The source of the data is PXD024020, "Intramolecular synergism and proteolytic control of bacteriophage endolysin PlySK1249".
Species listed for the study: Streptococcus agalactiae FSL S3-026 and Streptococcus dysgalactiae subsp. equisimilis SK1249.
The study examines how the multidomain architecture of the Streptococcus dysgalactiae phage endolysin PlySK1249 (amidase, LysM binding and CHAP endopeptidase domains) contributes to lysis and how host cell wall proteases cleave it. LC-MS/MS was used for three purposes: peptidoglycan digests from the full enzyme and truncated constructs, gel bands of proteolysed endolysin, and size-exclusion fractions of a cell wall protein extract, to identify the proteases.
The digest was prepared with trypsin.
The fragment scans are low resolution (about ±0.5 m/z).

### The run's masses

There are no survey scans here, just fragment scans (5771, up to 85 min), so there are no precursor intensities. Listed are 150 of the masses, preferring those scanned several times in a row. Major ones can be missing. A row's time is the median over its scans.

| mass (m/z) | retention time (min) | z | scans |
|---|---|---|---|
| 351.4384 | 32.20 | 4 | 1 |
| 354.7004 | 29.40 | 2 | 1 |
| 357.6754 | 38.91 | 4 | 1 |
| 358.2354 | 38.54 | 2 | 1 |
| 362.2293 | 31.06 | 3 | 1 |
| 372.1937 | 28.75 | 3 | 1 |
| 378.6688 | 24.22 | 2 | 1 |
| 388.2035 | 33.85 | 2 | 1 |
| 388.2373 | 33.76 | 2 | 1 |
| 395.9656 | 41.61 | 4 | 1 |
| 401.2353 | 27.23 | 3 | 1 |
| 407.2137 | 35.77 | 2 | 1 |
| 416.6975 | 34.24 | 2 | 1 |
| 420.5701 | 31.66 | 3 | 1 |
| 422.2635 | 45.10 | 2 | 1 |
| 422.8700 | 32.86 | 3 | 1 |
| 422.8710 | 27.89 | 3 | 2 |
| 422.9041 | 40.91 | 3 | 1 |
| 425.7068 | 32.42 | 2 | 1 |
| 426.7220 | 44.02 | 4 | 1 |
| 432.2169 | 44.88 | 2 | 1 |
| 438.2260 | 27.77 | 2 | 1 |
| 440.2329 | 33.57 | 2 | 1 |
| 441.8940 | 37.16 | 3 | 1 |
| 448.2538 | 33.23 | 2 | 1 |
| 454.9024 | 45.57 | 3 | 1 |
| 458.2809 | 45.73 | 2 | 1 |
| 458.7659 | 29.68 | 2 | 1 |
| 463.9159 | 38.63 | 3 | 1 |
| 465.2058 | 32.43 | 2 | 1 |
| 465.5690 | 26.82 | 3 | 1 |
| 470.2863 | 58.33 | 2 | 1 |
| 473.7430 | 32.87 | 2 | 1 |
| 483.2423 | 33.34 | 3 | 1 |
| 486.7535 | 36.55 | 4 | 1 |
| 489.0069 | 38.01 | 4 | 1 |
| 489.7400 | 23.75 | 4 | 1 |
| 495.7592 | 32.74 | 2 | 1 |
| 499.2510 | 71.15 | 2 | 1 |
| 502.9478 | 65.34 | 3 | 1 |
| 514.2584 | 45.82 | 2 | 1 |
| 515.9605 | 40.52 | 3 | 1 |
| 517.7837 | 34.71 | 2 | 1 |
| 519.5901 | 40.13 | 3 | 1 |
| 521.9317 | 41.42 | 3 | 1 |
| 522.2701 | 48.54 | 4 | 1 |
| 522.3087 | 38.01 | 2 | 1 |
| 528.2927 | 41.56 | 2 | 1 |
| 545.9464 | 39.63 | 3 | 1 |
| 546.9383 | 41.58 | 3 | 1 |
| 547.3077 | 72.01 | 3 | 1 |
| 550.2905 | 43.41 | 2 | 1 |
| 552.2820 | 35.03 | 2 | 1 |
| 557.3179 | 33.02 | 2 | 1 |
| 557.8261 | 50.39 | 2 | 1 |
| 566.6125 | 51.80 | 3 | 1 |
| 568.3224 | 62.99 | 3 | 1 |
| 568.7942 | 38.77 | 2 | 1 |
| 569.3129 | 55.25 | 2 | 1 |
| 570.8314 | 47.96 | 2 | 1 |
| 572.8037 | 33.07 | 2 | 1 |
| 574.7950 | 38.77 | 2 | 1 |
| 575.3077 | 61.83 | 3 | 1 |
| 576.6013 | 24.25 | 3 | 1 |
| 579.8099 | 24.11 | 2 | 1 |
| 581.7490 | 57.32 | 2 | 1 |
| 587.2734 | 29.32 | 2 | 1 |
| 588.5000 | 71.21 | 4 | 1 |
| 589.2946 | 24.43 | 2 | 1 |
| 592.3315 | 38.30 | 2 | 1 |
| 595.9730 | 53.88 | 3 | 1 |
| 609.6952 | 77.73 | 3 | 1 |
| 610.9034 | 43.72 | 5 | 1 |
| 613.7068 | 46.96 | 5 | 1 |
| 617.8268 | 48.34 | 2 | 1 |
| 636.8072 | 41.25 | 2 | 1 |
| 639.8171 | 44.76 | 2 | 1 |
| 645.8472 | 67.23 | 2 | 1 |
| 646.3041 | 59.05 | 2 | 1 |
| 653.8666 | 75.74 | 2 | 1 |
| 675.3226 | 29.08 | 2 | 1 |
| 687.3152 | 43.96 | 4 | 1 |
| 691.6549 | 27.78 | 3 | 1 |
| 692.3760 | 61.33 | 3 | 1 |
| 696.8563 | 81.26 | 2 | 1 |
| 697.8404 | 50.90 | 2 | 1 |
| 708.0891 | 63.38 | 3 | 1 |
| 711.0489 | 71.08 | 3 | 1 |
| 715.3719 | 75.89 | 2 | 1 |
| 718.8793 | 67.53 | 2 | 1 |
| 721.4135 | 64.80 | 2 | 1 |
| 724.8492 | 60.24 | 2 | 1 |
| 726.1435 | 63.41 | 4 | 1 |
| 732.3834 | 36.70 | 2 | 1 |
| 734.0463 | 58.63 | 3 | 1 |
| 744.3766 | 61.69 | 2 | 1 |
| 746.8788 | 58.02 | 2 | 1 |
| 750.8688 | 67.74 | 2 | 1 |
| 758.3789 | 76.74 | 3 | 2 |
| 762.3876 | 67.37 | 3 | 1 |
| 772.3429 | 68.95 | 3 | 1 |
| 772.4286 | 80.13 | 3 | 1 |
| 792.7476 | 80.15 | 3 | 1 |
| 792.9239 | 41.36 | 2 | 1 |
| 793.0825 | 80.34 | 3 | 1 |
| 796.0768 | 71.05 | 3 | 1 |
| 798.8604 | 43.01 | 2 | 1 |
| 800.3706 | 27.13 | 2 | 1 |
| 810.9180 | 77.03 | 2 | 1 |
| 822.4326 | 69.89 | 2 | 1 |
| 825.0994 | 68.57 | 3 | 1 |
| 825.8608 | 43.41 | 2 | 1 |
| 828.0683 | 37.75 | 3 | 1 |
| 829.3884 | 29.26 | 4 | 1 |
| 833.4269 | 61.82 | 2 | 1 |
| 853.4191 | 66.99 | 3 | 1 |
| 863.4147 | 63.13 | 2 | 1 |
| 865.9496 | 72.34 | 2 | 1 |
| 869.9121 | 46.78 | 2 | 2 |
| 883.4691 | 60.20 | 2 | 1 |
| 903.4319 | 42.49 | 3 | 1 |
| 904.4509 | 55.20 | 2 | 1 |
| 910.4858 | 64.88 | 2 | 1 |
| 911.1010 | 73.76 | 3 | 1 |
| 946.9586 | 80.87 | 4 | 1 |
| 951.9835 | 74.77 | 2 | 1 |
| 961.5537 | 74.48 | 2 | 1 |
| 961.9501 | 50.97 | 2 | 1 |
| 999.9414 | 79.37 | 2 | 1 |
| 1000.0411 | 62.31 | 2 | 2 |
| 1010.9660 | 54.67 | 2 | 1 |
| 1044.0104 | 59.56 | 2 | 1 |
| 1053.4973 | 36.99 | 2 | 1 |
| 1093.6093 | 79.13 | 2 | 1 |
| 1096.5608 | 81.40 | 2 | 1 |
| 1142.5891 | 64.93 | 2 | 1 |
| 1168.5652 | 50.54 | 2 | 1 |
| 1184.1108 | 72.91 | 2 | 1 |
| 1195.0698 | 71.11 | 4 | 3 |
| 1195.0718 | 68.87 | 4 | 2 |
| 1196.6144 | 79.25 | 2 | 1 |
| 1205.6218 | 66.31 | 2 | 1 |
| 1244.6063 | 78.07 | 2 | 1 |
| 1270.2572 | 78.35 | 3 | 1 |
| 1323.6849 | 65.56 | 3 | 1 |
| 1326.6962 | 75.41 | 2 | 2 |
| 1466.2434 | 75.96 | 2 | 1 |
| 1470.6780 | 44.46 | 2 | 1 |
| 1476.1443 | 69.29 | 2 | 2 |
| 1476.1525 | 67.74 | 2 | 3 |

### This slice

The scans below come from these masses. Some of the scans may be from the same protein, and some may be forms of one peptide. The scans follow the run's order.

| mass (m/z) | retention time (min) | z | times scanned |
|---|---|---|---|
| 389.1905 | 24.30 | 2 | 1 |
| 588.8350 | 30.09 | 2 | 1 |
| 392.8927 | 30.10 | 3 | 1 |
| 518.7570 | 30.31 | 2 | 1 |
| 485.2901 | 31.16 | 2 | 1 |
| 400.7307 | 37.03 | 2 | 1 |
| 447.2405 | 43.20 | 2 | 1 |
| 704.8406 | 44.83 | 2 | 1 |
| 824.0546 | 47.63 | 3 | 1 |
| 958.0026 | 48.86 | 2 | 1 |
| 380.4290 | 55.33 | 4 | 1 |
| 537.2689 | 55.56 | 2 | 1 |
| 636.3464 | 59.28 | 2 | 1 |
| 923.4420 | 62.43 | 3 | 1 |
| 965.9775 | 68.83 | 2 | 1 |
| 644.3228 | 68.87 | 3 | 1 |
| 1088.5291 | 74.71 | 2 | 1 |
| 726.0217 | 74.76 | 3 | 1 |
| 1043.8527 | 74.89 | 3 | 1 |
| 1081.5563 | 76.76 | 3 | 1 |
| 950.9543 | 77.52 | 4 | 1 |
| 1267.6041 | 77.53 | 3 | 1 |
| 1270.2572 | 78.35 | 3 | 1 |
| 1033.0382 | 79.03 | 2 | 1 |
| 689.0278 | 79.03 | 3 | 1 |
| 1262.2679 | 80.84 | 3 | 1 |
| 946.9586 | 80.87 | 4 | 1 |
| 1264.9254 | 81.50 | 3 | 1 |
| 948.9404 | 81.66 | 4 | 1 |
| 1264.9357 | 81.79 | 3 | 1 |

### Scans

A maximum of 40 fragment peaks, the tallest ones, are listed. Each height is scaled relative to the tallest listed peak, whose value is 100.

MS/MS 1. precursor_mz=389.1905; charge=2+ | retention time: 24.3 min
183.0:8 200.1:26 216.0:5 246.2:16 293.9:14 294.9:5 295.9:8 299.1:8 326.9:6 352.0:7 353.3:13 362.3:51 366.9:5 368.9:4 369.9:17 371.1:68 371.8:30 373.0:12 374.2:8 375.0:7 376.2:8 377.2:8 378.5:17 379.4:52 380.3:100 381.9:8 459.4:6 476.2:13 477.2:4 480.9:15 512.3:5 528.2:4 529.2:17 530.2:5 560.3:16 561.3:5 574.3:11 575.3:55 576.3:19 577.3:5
Hits: not identified

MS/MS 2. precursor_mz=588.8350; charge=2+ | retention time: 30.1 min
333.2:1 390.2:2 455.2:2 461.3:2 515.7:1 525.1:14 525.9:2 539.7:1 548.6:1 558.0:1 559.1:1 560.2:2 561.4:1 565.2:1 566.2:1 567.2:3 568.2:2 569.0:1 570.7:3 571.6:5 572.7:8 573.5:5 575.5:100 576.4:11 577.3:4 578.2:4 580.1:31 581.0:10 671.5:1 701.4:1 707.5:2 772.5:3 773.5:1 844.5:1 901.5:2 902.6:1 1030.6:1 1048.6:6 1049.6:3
Hits: {"KFETPIKGEK": "confident, 99%"}
From: GlnP (glnP, Q93T28)
Ions assigned:
333.2	y3
461.3	y4
525.1	y9^2+
580.1	prec-H2O^2+
772.5	y7
773.5	y7 13C
844.5	b7
1048.6	y9
1049.6	y9 13C

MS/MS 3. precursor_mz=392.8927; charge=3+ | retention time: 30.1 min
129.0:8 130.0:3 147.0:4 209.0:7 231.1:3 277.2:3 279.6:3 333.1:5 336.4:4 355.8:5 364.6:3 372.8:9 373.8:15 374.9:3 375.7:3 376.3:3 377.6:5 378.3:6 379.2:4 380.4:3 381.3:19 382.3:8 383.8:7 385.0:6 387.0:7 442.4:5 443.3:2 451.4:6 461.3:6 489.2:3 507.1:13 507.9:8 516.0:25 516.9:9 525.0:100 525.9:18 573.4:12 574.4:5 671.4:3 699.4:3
Same neutral mass as scan 2, at another charge and at about the same time. The peaks in common include that scan's y3, y4 and y9^2+.
Hits: {"KFETPIKGEK": "confident, 99%"}
From: GlnP (glnP, Q93T28)
Ions assigned:
147.0	y1
333.1	y3
336.4	y6^2+
461.3	y4
489.2	b4-NH3
507.1	b9-H2O^2+ or b9-NH3^2+
516.0	b9^2+ or y9-H2O^2+
525.0	y9^2+
671.4	y6

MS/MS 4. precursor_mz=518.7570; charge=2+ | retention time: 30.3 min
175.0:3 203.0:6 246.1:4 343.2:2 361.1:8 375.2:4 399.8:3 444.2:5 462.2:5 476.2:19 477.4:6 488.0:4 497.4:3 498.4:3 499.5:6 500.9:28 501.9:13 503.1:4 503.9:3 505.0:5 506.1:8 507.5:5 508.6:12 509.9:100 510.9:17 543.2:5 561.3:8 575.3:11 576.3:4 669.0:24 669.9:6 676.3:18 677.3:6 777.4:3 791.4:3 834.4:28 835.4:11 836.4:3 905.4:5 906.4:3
Hits: {"MAGTTVTEAR": "confident, 99%"}
From: GlnP (glnP, Q93T28)
Ions assigned:
203.0	b2
246.1	y2
343.2	b4-H2O
361.1	b4
375.2	y3
444.2	b5-H2O
462.2	b5
476.2	y4
477.4	y4 13C
509.9	prec-H2O^2+
543.2	b6-H2O
561.3	b6
575.3	y5
576.3	y5 13C
676.3	y6
677.3	y6 13C
777.4	y7
791.4	b8
834.4	y8
835.4	y8 13C
905.4	y9
906.4	y9 13C

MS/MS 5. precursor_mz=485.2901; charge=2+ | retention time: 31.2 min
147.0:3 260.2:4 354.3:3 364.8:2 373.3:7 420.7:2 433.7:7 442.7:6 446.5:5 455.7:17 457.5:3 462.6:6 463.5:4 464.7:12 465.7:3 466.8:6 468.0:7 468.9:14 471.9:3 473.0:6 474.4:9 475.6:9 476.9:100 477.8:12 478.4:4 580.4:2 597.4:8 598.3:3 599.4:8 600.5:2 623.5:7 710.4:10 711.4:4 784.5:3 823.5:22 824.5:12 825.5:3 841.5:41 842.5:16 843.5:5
Hits: {"KGANPELIK": "confident, 99%"}
From: GlnP (glnP, Q93T28)
Ions assigned:
147.0	y1
260.2	y2
354.3	b4-NH3
373.3	y3
580.4	b6-NH3
597.4	b6
598.3	b6 13C
599.4	y5
600.5	y5 13C
710.4	b7
711.4	b7 13C
784.5	y7
823.5	b8
841.5	y8
842.5	y8 13C

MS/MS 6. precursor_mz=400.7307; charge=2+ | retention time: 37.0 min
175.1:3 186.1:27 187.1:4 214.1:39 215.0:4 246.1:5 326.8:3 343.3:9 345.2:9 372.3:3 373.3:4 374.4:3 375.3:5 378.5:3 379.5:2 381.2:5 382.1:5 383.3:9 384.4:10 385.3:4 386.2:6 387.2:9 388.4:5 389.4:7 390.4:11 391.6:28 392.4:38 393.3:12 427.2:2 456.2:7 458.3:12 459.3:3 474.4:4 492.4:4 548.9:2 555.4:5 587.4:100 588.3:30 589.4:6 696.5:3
Hits: {"NVELVAR": "probable, 90%"}
From: DNA-entry nuclease (endA_3, A0AB38VKU9)
Ions assigned:
175.1	y1
186.1	a2
214.1	b2
246.1	y2
343.3	b3
345.2	y3
391.6	prec-H2O^2+
456.2	b4
458.3	y4
459.3	y4 13C
555.4	b5
587.4	y5
588.3	y5 13C

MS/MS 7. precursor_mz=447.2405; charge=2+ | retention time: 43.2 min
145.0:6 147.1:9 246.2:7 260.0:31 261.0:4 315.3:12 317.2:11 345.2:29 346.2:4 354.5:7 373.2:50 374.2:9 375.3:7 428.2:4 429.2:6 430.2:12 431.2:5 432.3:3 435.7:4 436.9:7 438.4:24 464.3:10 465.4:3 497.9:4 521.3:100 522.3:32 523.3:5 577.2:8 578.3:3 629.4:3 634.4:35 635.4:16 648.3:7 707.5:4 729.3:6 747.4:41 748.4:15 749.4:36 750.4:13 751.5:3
Hits: {"SGDIGFAVK": "confident, 99%"}
From: GlnP (glnP, Q93T28)
Ions assigned:
145.0	b2
147.1	y1
246.2	y2
260.0	b3
317.2	y3
345.2	a4
373.2	b4
374.2	b4 13C
430.2	b5
438.4	prec-H2O^2+
464.3	y4
465.4	y4 13C
521.3	y5
522.3	y5 13C
577.2	b6
578.3	b6 13C
634.4	y6
635.4	y6 13C
648.3	b7
729.3	b8-H2O
747.4	b8
748.4	b8 13C
749.4	y7
750.4	y7 13C

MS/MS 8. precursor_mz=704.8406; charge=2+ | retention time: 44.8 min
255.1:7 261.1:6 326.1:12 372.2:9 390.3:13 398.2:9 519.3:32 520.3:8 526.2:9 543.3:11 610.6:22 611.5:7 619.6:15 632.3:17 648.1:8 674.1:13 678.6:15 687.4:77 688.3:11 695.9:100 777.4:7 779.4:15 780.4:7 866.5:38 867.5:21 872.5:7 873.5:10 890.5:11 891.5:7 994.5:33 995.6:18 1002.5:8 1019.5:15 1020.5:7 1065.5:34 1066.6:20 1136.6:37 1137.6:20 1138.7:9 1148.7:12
Hits: {"NGTAAQSFLEENK": "confident, 99%"}
From: GlnP (glnP, Q93T28)
Ions assigned:
255.1	b3-H2O
261.1	y2
326.1	b4-H2O
372.2	y3-H2O
390.3	y3
398.2	b5-NH3
519.3	y4
520.3	y4 13C
526.2	b6-NH3
543.3	b6
619.6	y11^2+
632.3	y5
648.1	y12^2+
695.9	prec-H2O^2+
777.4	b8
779.4	y6
780.4	y6 13C
866.5	y7
867.5	y7 13C
872.5	b9-H2O
873.5	b9-NH3
890.5	b9
891.5	b9 13C
994.5	y8
995.6	y8 13C
1002.5	b10-NH3
1019.5	b10
1020.5	b10 13C
1065.5	y9
1066.6	y9 13C
1136.6	y10
1137.6	y10 13C
1148.7	b11

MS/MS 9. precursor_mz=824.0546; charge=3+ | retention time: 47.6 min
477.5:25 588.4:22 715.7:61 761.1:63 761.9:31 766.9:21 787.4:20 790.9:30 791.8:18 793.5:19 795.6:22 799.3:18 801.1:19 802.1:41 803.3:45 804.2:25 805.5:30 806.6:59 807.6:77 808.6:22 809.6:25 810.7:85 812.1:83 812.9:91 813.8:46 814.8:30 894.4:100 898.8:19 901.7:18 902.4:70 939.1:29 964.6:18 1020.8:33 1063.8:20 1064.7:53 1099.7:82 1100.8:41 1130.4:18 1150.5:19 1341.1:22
Hits: {"NGTASYTWLSDHADKYNYHVK": "probable, 90%"}
From: GlnP (glnP, Q93T28)
Ions assigned:
795.6	y13^2+
805.5	y6-H2O
939.1	y15^2+
1020.8	y16^2+
1063.8	y17^2+
1099.7	y18^2+
1150.5	y19^2+

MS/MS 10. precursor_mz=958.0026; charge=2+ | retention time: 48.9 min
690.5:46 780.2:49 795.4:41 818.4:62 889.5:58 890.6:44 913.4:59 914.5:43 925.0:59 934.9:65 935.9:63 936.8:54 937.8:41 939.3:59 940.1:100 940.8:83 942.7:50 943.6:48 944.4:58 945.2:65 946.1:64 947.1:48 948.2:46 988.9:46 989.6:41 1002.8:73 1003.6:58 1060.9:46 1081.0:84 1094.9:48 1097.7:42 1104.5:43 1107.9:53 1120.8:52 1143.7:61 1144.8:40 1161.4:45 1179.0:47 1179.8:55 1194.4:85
Hits: {"AVQSGQADGVIAGATITEAR": "possible, 50%"}
From: GlnP (glnP, Q93T28), if the peptide is right
Ions assigned:
690.5	y6
818.4	y8
889.5	y9
913.4	b10
914.5	b10 13C
1002.8	y10
1003.6	y10 13C

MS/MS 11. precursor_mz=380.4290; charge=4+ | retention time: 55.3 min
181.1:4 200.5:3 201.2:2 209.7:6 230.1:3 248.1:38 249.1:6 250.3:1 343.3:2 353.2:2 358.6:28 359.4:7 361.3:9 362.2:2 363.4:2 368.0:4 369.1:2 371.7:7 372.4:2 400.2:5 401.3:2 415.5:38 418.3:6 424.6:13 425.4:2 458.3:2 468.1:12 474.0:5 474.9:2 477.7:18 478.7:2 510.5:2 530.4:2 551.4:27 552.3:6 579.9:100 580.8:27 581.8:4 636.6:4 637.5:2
Hits: no peptide assigned

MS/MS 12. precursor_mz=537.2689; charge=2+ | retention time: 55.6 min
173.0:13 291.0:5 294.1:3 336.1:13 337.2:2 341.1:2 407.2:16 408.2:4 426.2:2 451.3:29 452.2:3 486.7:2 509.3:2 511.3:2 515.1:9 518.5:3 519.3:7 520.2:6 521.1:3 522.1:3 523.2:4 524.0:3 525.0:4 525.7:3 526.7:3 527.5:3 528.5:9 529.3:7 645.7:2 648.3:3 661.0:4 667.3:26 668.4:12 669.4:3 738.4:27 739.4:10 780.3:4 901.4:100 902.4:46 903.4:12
Hits: {"TAYAPFEFK": "confident, 99%"}
From: GlnP (glnP, Q93T28)
Ions assigned:
173.0	b2
294.1	y2
336.1	b3
407.2	b4
408.2	b4 13C
451.3	y7^2+
528.5	prec-H2O^2+
667.3	y5
668.4	y5 13C
738.4	y6
739.4	y6 13C
780.3	b7
901.4	y7
902.4	y7 13C

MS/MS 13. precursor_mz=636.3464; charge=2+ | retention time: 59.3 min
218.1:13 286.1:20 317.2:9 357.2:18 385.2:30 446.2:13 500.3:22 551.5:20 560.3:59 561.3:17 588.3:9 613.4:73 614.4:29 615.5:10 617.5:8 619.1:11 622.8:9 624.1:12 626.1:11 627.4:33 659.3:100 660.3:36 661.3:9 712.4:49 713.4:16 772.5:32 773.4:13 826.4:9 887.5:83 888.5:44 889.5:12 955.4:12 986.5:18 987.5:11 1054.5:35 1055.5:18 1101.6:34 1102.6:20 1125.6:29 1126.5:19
Hits: {"GIDVDIVNEVAK": "confident, 99%"}
From: GlnP (glnP, Q93T28)
Ions assigned:
218.1	y2
286.1	b3
317.2	y3
357.2	a4
385.2	b4
446.2	y4
500.3	b5
551.5	y10^2+
560.3	y5
561.3	y5 13C
613.4	b6
614.4	b6 13C
627.4	prec-H2O^2+
659.3	y6
660.3	y6 13C
712.4	b7
713.4	b7 13C
772.5	y7
773.4	y7 13C
826.4	b8
887.5	y8
888.5	y8 13C
955.4	b9
986.5	y9
987.5	y9 13C
1054.5	b10
1055.5	b10 13C
1101.6	y10
1102.6	y10 13C
1125.6	b11
1126.5	b11 13C

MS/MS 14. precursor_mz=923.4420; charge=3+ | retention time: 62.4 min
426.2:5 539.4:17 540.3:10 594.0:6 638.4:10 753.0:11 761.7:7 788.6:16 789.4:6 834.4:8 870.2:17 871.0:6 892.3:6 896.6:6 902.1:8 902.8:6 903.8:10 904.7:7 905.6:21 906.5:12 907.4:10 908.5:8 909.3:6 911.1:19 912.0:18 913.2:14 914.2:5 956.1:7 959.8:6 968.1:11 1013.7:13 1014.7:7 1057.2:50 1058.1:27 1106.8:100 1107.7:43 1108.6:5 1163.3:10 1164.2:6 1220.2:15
Hits: {"ETVNIVSDTAYAPFEFKDSDQTYK": "confident, 99%"}
From: GlnP (glnP, Q93T28)
Ions assigned:
426.2	b4-H2O
539.4	y4
638.4	b6-H2O
753.0	y12^2+
788.6	y13^2+
870.2	y14^2+
896.6	y15-H2O^2+
905.6	y15^2+
956.1	y16^2+
1013.7	y17^2+
1057.2	y18^2+
1106.8	y19^2+
1163.3	y20^2+
1220.2	y21^2+

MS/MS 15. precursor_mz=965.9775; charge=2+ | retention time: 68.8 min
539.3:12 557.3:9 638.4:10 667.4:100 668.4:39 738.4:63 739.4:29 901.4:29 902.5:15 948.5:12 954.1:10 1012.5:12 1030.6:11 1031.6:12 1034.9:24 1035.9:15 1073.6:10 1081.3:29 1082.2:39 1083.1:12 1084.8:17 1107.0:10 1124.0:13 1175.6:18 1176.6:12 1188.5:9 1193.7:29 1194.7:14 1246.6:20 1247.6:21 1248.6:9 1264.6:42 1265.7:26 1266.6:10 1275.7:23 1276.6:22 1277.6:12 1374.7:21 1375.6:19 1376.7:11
Against scan 12, the neutral mass is about 857.42 Da heavier. The peaks in common include that scan's y5, y6 and y7. Shifted by that mass: that scan's b2 to 1030.6 (b10 here), b3 to 1193.7 (b11 here), b4 to 1264.6 (b12 here).
Hits: {"ETVNIVSDTAYAPFEFK": "probable, 90%"}
From: GlnP (glnP, Q93T28)
Ions assigned:
539.3	b5-H2O
557.3	b5
638.4	b6-H2O
667.4	y5
668.4	y5 13C
738.4	y6
739.4	y6 13C
901.4	y7
902.5	y7 13C
1012.5	b10-H2O
1030.6	b10
1073.6	y9
1175.6	b11-H2O
1176.6	b11-H2O 13C
1188.5	y10
1193.7	b11
1194.7	b11 13C
1246.6	b12-H2O
1247.6	b12-NH3
1248.6	b12-NH3 13C
1264.6	b12
1265.7	b12 13C
1275.7	y11
1276.6	y11 13C
1374.7	y12
1375.6	y12 13C

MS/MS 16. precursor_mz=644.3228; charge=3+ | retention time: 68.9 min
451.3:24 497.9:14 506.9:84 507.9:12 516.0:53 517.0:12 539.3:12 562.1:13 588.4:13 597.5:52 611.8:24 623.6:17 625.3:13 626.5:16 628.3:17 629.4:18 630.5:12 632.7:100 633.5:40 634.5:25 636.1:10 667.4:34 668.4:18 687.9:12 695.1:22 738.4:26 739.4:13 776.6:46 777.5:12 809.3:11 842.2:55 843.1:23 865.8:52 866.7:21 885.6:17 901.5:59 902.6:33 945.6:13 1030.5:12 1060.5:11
Same neutral mass as scan 15, at another charge and at about the same time. Recurring here: that scan's b10, y5, y6 and y7.
Hits: {"ETVNIVSDTAYAPFEFK": "probable, 85%"}
From: GlnP (glnP, Q93T28)
Ions assigned:
451.3	y7^2+
506.9	b10-H2O^2+
516.0	b10^2+
539.3	b5-H2O
588.4	b11-H2O^2+
597.5	b11^2+
632.7	b12^2+
667.4	y5
668.4	y5 13C
687.9	y12^2+
738.4	y6
739.4	y6 13C
901.5	y7
902.6	y7 13C
1030.5	b10

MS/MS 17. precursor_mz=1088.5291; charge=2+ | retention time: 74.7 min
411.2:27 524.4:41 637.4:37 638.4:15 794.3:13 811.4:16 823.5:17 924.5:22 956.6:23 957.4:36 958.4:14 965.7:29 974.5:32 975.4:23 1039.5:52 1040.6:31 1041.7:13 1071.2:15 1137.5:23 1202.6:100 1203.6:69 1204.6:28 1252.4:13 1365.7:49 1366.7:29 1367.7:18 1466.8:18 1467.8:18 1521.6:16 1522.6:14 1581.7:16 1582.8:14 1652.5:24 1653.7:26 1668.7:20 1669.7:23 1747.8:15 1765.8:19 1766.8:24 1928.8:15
Hits: {"VFNFSDTYYDTSVILYTK": "confident, 99%"}
From: GlnP (glnP, Q93T28)
Ions assigned:
411.2	y3
524.4	y4
637.4	y5
638.4	y5 13C
794.3	b7-NH3
811.4	b7
823.5	y7
924.5	y8
956.6	y16-H2O^2+ or b8-H2O
957.4	b8-NH3
958.4	b8-NH3 13C
965.7	y16^2+
974.5	b8
975.4	b8 13C
1039.5	y9
1040.6	y9 13C
1137.5	b9
1202.6	y10
1203.6	y10 13C
1252.4	b10
1365.7	y11
1366.7	y11 13C
1466.8	y12
1467.8	y12 13C
1521.6	b13-H2O
1581.7	y13
1582.8	y13 13C
1668.7	y14
1669.7	y14 13C
1747.8	b15-H2O
1765.8	b15
1766.8	b15 13C
1928.8	b16

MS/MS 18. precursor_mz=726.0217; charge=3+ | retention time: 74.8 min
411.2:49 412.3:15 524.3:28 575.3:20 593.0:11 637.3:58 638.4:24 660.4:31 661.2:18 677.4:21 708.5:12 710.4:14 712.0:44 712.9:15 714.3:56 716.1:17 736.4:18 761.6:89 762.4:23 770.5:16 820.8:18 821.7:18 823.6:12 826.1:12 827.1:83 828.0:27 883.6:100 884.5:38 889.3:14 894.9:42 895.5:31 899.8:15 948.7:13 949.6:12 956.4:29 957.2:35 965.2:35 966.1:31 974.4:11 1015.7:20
Same neutral mass as scan 17, in a different charge state and at about the same time. Recurring here: scan 17's b8, y3, y4, y5 and y7.
Hits: {"VFNFSDTYYDTSVILYTK": "probable, 90%"}
From: GlnP (glnP, Q93T28)
Ions assigned:
411.2	y3
412.3	y3 13C
524.3	y4
637.3	y5
638.4	y5 13C
677.4	b11^2+
710.4	b6
712.0	b12-H2O^2+
736.4	y6
761.6	b13-H2O^2+
770.5	b13^2+
823.6	y7
827.1	b14^2+
883.6	b15^2+
965.2	b16^2+ or y16^2+
974.4	b8
1015.7	b17^2+

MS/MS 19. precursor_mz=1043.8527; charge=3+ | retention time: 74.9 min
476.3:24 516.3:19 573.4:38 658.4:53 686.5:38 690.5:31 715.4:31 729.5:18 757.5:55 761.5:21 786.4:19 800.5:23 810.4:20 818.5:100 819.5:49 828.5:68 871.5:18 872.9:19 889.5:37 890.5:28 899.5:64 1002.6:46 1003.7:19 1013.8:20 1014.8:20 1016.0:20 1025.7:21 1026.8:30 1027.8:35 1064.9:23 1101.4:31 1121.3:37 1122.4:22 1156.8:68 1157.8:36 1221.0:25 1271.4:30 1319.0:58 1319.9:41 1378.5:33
Hits: {"DISNPGFDAALNAVQSGQADGVIAGATITEAR": "probable, 90%"}
From: GlnP (glnP, Q93T28)
Ions assigned:
476.3	y4
690.5	y6
761.5	y7
818.5	y8
819.5	y8 13C
871.5	y9-H2O
872.9	y18^2+
889.5	y9
899.5	b9-H2O
1002.6	y10
1003.7	y10 13C
1014.8	b21^2+ or y21^2+
1064.9	b22^2+
1101.4	b11 or y11
1121.3	b23^2+
1156.8	b24^2+
1221.0	b26^2+
1271.4	b27^2+
1378.5	b29^2+

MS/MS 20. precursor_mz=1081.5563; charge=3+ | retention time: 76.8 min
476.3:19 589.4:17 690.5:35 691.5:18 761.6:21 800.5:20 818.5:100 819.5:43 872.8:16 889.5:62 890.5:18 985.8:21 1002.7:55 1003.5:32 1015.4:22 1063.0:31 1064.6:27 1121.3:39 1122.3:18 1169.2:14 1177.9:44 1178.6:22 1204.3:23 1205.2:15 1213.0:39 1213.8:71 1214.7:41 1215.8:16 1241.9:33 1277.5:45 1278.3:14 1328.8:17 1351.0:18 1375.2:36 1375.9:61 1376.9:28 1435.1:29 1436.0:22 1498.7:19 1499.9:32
Relative to scan 19, the neutral mass is about 113.11 Da heavier. Shared peaks include that scan's y4, y6, y7, y8, y9, y10 and y18^2+. Moved by the same mass, divided by the ion's charge: scan 19's b22^2+ to 1121.3 (b23^2+ here), b23^2+ to 1177.9 (b24^2+ here), b24^2+ to 1213.0 (b25^2+ here), b26^2+ to 1277.5 (b27^2+ here), b29^2+ to 1435.1 (b30^2+ here).
Hits: {"LDISNPGFDAALNAVQSGQADGVIAGATITEAR": "probable, 90%"}
From: GlnP (glnP, Q93T28)
Ions assigned:
476.3	y4
589.4	y5
690.5	y6
691.5	y6 13C
761.6	y7
818.5	y8
819.5	y8 13C
872.8	y18^2+
889.5	y9
890.5	y9 13C
985.8	b20^2+
1002.7	y10
1003.5	y10 13C
1015.4	y21^2+
1121.3	b23^2+
1177.9	b24^2+
1204.3	b25-H2O^2+
1213.0	b25^2+
1241.9	b26^2+
1277.5	b27^2+
1328.8	b13
1351.0	y28^2+
1375.2	b29-H2O^2+
1435.1	b30^2+
1498.7	b15

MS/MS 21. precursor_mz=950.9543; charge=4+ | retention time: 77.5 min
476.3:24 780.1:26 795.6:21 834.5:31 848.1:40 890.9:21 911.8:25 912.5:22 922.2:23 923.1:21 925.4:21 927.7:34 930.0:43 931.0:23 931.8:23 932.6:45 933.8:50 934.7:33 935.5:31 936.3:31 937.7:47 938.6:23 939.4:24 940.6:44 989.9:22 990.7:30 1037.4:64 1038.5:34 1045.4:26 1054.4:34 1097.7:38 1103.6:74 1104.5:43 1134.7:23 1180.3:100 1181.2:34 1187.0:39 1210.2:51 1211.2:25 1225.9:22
Hits: {"AGWNVNMTYPGFDAAVNAVQSGQADALM(+15.99)AGTTVTEAR": "possible, 60%"}
From: GlnP (glnP, Q93T28), if the peptide is right
Ions assigned:
476.3	y4
834.5	y8
848.1	y17^2+ or b16^2+
911.8	y18^2+
940.6	b18^2+
989.9	b19^2+
1037.4	b9
1038.5	b9 13C
1054.4	y21^2+ or b20^2+
1097.7	b21^2+
1103.6	y22^2+
1134.7	b10
1225.9	b24^2+

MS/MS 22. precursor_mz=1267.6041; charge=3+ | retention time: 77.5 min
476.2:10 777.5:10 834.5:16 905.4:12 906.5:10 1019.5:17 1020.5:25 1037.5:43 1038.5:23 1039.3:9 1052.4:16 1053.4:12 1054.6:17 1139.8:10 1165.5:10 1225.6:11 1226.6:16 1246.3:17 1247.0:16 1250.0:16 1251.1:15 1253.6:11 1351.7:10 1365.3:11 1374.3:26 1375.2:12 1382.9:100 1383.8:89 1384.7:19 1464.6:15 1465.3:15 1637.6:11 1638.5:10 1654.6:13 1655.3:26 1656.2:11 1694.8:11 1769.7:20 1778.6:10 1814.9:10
Against scan 4, this peptide measures about 2764.29 Da heavier. Recurring here: that scan's y4, y7, y8 and y9.
Hits: {"AGWNVNMTYPGFDAAVNAVQSGQADALM(+15.99)AGTTVTEAR": "probable, 90%"}
From: GlnP (glnP, Q93T28)
Ions assigned:
476.2	y4
777.5	y7
834.5	y8
905.4	y9
1019.5	b9-H2O
1020.5	b9-NH3
1037.5	b9
1038.5	b9 13C
1052.4	y10
1053.4	y10 13C
1165.5	y11
1225.6	b24^2+
1351.7	y13
1382.9	y28^2+
1464.6	y29^2+
1637.6	y32^2+
1694.8	y17 or b16
1778.6	b35^2+

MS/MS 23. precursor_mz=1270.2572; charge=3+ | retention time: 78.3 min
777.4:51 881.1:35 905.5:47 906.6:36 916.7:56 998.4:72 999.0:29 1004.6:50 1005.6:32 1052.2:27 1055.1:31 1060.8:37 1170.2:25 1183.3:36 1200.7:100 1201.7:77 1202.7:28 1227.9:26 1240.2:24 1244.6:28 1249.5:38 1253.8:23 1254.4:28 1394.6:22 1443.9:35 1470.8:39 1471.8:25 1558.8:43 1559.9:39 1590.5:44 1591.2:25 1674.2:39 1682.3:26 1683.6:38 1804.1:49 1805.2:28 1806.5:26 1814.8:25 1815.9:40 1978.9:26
Hits: {"TFDTSDLM(+15.99)NNSLDSGSIYAAMDDQPVVQFAINQGK": "probable, 90%"}
From: GlnP (glnP, Q93T28)
Ions assigned:
777.4	y7
881.1	y16^2+
905.5	y8
916.7	y17^2+
998.4	y18^2+
1004.6	y9
1005.6	y9 13C
1060.8	b20^2+
1170.2	y22^2+
1183.3	b22^2+
1200.7	y11
1201.7	y11 13C
1227.9	y23^2+
1394.6	b26-H2O^2+ or b26-NH3^2+
1443.9	y13
1470.8	b13
1471.8	b13 13C
1558.8	y14
1559.9	y14 13C
1590.5	b29^2+
1682.3	b31^2+
1814.8	b17

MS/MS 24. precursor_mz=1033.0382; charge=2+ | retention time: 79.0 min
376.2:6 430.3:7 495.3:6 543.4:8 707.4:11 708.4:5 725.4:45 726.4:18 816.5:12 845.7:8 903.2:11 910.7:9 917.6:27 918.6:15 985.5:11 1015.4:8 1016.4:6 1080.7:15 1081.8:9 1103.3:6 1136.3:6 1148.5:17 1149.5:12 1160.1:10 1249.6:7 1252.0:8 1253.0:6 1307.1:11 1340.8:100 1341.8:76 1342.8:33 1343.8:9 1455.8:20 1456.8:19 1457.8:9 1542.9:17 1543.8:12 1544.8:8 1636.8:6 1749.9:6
Hits: {"IFDFSDPYYTSSVILAVK": "confident, 99%"}
From: GlnP (glnP, Q93T28)
Ions assigned:
376.2	b3
430.3	y4
495.3	a4
543.4	y5
707.4	b6-H2O
725.4	b6
726.4	b6 13C
816.5	y8
845.7	y15^2+
903.2	y16^2+
917.6	y9
918.6	y9 13C
985.5	b8
1080.7	y10
1081.8	y10 13C
1148.5	b9
1149.5	b9 13C
1249.6	b10
1340.8	y12
1341.8	y12 13C
1455.8	y13
1456.8	y13 13C
1542.9	y14
1543.8	y14 13C

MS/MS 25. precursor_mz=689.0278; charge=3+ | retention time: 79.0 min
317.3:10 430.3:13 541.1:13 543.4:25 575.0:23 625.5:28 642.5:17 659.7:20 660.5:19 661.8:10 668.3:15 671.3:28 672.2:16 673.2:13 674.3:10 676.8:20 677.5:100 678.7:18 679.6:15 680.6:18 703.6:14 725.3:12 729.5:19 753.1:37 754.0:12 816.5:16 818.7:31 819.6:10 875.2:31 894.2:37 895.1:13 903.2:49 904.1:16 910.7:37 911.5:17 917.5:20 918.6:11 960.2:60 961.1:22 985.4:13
Same neutral mass as scan 24, in a different charge state and at about the same time. Recurring here: scan 24's b6, b8, y4, y5, y8, y9 and y16^2+.
Hits: {"IFDFSDPYYTSSVILAVK": "confident, 99%"}
From: GlnP (glnP, Q93T28)
Ions assigned:
317.3	y3
430.3	y4
541.1	y10^2+
543.4	y5
575.0	b9^2+
625.5	b10^2+
642.5	y6
725.3	b6
729.5	y7
753.1	b13-H2O^2+
816.5	y8
818.7	b14^2+
875.2	b15^2+
903.2	y16^2+
910.7	b16^2+
917.5	y9
918.6	y9 13C
960.2	b17^2+
985.4	b8

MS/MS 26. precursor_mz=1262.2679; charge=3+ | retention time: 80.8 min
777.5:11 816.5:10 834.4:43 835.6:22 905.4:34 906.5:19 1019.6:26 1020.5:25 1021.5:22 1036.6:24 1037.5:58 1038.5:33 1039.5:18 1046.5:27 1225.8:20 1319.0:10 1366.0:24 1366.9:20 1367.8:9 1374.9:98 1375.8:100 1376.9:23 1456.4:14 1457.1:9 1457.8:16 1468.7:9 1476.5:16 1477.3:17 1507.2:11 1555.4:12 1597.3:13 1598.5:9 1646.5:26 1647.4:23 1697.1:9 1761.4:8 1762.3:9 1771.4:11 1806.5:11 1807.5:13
Relative to scan 22, the neutral mass is about 16.01 Da lighter. The peaks in common include that scan's b9, b24^2+, y7, y8 and y9. Moved by the same mass, divided by the ion's charge: that scan's y10 to 1036.6, y28^2+ to 1374.9, y29^2+ to 1456.4.
Hits: {"AGWNVNMTYPGFDAAVNAVQSGQADALMAGTTVTEAR": "possible, 60%"}
From: GlnP (glnP, Q93T28), if the peptide is right
Ions assigned:
777.5	y7
816.5	y8-H2O
834.4	y8
835.6	y8 13C
905.4	y9
906.5	y9 13C
1019.6	y10-NH3 or b9-H2O
1036.6	y10
1037.5	b9
1038.5	b9 13C
1225.8	b24^2+
1319.0	b26^2+
1374.9	y28^2+
1456.4	y29^2+
1476.5	b29^2+
1507.2	y30^2+
1555.4	b31^2+
1646.5	b33-H2O^2+
1761.4	b35-H2O^2+

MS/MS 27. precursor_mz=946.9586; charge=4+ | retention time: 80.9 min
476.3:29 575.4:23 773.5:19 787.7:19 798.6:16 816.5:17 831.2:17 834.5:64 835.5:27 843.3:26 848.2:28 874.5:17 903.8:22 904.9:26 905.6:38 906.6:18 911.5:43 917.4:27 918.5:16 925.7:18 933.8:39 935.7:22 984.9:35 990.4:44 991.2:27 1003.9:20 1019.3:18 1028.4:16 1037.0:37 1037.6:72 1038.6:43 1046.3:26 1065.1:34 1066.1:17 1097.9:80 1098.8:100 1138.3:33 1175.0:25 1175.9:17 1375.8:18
Compared with scan 22, this peptide measures about 15.99 Da lighter. Recurring here: scan 22's b9, y4, y8 and y9.
Hits: {"AGWNVNMTYPGFDAAVNAVQSGQADALMAGTTVTEAR": "probable, 90%"}
From: GlnP (glnP, Q93T28)
Ions assigned:
476.3	y4
575.4	y5
773.5	b7
798.6	b15^2+
816.5	y8-H2O
834.5	y8
835.5	y8 13C
848.2	b16^2+
874.5	b8
903.8	y18^2+
905.6	y9
906.6	y9 13C
990.4	b19^2+
1037.6	b9
1038.6	b9 13C
1046.3	y21^2+
1097.9	b21^2+

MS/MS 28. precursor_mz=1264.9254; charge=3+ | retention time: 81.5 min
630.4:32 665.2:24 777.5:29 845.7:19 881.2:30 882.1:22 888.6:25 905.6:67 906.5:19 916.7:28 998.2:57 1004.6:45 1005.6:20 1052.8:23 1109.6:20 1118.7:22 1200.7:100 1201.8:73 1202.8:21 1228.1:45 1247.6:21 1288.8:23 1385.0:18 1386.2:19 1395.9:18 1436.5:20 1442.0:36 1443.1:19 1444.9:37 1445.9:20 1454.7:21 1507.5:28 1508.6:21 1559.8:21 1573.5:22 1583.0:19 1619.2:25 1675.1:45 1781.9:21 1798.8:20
Relative to scan 23, the neutral mass is about 16.00 Da lighter. Shared peaks include scan 23's y7, y8, y9, y11, y16^2+, y17^2+ and y18^2+. Shifted by that mass, divided by the ion's charge: scan 23's b13 to 1454.7, b17 to 1798.8, b20^2+ to 1052.8.
Hits: {"TFDTSDLMNNSLDSGSIYAAMDDQPVVQFAINQGK": "probable, 90%"}
From: GlnP (glnP, Q93T28)
Ions assigned:
630.4	y6
665.2	y12^2+
777.5	y7
845.7	y15^2+
881.2	y16^2+
888.6	y8-NH3
905.6	y8
906.5	y8 13C
916.7	y17^2+
998.2	y18^2+
1004.6	y9
1005.6	y9 13C
1052.8	b20^2+
1200.7	y11
1201.8	y11 13C
1385.0	y26^2+
1386.2	b26-H2O^2+
1442.0	y27^2+
1444.9	b27^2+
1454.7	b13
1507.5	y28^2+
1573.5	b29-H2O^2+
1781.9	b17-NH3
1798.8	b17

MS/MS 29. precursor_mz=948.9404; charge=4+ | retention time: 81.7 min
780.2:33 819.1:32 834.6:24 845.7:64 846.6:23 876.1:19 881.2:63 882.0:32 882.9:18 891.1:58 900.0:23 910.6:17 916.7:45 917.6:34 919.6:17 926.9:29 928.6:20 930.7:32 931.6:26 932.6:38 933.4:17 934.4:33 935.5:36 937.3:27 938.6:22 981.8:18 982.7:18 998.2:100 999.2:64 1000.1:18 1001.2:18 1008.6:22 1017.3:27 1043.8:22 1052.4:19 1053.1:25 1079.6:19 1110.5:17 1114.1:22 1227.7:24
The same neutral mass as scan 28, at another charge and at about the same time. The peaks in common include that scan's y16^2+, y17^2+ and y18^2+.
Hits: {"TFDTSDLMNNSLDSGSIYAAMDDQPVVQFAINQGK": "possible, 60%"}
From: GlnP (glnP, Q93T28), if the peptide is right
Ions assigned:
780.2	b7 or y14^2+
881.2	y16^2+
891.1	b17-H2O^2+
900.0	b17^2+
916.7	y17^2+
981.8	b18^2+
998.2	y18^2+
1017.3	b19^2+
1227.7	y23^2+

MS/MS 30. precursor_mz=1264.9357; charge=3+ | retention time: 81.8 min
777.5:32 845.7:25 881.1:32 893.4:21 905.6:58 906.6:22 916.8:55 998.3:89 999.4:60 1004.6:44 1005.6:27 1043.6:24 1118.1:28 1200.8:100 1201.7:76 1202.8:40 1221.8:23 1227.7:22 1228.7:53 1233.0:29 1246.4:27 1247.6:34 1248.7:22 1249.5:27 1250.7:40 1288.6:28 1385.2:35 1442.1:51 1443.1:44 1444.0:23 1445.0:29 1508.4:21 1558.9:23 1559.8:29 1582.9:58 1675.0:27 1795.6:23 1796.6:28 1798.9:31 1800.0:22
Same precursor as scan 28 and at about the same time. Shared peaks include that scan's y8, y9, y11, y15^2+, y16^2+, y17^2+, y18^2+ and y27^2+.
Hits: {"TFDTSDLMNNSLDSGSIYAAMDDQPVVQFAINQGK": "probable, 90%"}
From: GlnP (glnP, Q93T28)
Ions assigned:
777.5	y7
845.7	y15^2+
881.1	y16^2+
893.4	b8-H2O
905.6	y8
906.6	y8 13C
916.8	y17^2+
998.3	y18^2+
1004.6	y9
1005.6	y9 13C
1043.6	b20-H2O^2+
1200.8	y11
1201.7	y11 13C
1227.7	y23^2+
1233.0	b23^2+
1442.1	y27^2+
1445.0	b27^2+
1558.9	y14
1795.6	b33^2+
1798.9	b17
1800.0	b17 13C

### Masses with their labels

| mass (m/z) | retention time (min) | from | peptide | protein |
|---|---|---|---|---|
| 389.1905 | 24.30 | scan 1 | no label | - |
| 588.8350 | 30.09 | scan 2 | KFETPIKGEK | glnP |
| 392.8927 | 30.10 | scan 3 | KFETPIKGEK | glnP |
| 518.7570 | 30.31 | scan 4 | MAGTTVTEAR | glnP |
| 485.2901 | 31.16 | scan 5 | KGANPELIK | glnP |
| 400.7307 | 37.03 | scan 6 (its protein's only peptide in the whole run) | NVELVAR | DNA-entry nuclease (A0AB38VKU9) (rests on one peptide) |
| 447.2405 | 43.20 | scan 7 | SGDIGFAVK | glnP |
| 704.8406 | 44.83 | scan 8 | NGTAAQSFLEENK | glnP |
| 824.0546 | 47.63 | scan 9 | NGTASYTWLSDHADKYNYHVK | glnP |
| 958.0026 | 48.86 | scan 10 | AVQSGQADGVIAGATITEAR (only a guess) | glnP, if the peptide is right |
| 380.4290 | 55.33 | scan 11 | no label | - |
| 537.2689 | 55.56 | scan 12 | TAYAPFEFK | glnP |
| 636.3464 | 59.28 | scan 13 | GIDVDIVNEVAK | glnP |
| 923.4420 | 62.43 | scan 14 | ETVNIVSDTAYAPFEFKDSDQTYK | glnP |
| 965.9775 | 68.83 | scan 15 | ETVNIVSDTAYAPFEFK | glnP |
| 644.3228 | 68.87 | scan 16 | ETVNIVSDTAYAPFEFK | glnP |
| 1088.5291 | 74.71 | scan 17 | VFNFSDTYYDTSVILYTK | glnP |
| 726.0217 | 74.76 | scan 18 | VFNFSDTYYDTSVILYTK | glnP |
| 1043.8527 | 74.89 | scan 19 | DISNPGFDAALNAVQSGQADGVIAGATITEAR | glnP |
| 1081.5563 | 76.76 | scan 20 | LDISNPGFDAALNAVQSGQADGVIAGATITEAR | glnP |
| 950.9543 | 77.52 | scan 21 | AGWNVNMTYPGFDAAVNAVQSGQADALM(+15.99)AGTTVTEAR (uncertain) | glnP, if the peptide is right |
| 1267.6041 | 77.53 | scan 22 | AGWNVNMTYPGFDAAVNAVQSGQADALM(+15.99)AGTTVTEAR | glnP |
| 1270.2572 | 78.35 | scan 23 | TFDTSDLM(+15.99)NNSLDSGSIYAAMDDQPVVQFAINQGK | glnP |
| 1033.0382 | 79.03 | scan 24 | IFDFSDPYYTSSVILAVK | glnP |
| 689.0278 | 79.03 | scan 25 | IFDFSDPYYTSSVILAVK | glnP |
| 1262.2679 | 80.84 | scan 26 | AGWNVNMTYPGFDAAVNAVQSGQADALMAGTTVTEAR (uncertain) | glnP, if the peptide is right |
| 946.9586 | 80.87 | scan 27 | AGWNVNMTYPGFDAAVNAVQSGQADALMAGTTVTEAR | glnP |
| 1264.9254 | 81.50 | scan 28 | TFDTSDLMNNSLDSGSIYAAMDDQPVVQFAINQGK | glnP |
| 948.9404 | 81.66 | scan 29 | TFDTSDLMNNSLDSGSIYAAMDDQPVVQFAINQGK (uncertain) | glnP, if the peptide is right |
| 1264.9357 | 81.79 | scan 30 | TFDTSDLMNNSLDSGSIYAAMDDQPVVQFAINQGK | glnP |

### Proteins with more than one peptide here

- Scans 2, 3, 4, 5, 7, 8, 9, 12, 13, 14, 15, 16, 17, 18, 19, 20, 22, 23, 24, 25, 27, 28 and 30: 16 peptides of GlnP (glnP, Q93T28). These scans cover residues 26-61, 63-99, 102-119, 139-151, 160-194, 311-343, 346-363, 383-403 and 439-466 of its 727 residues. Scans 10, 21, 26 and 29 may belong here too.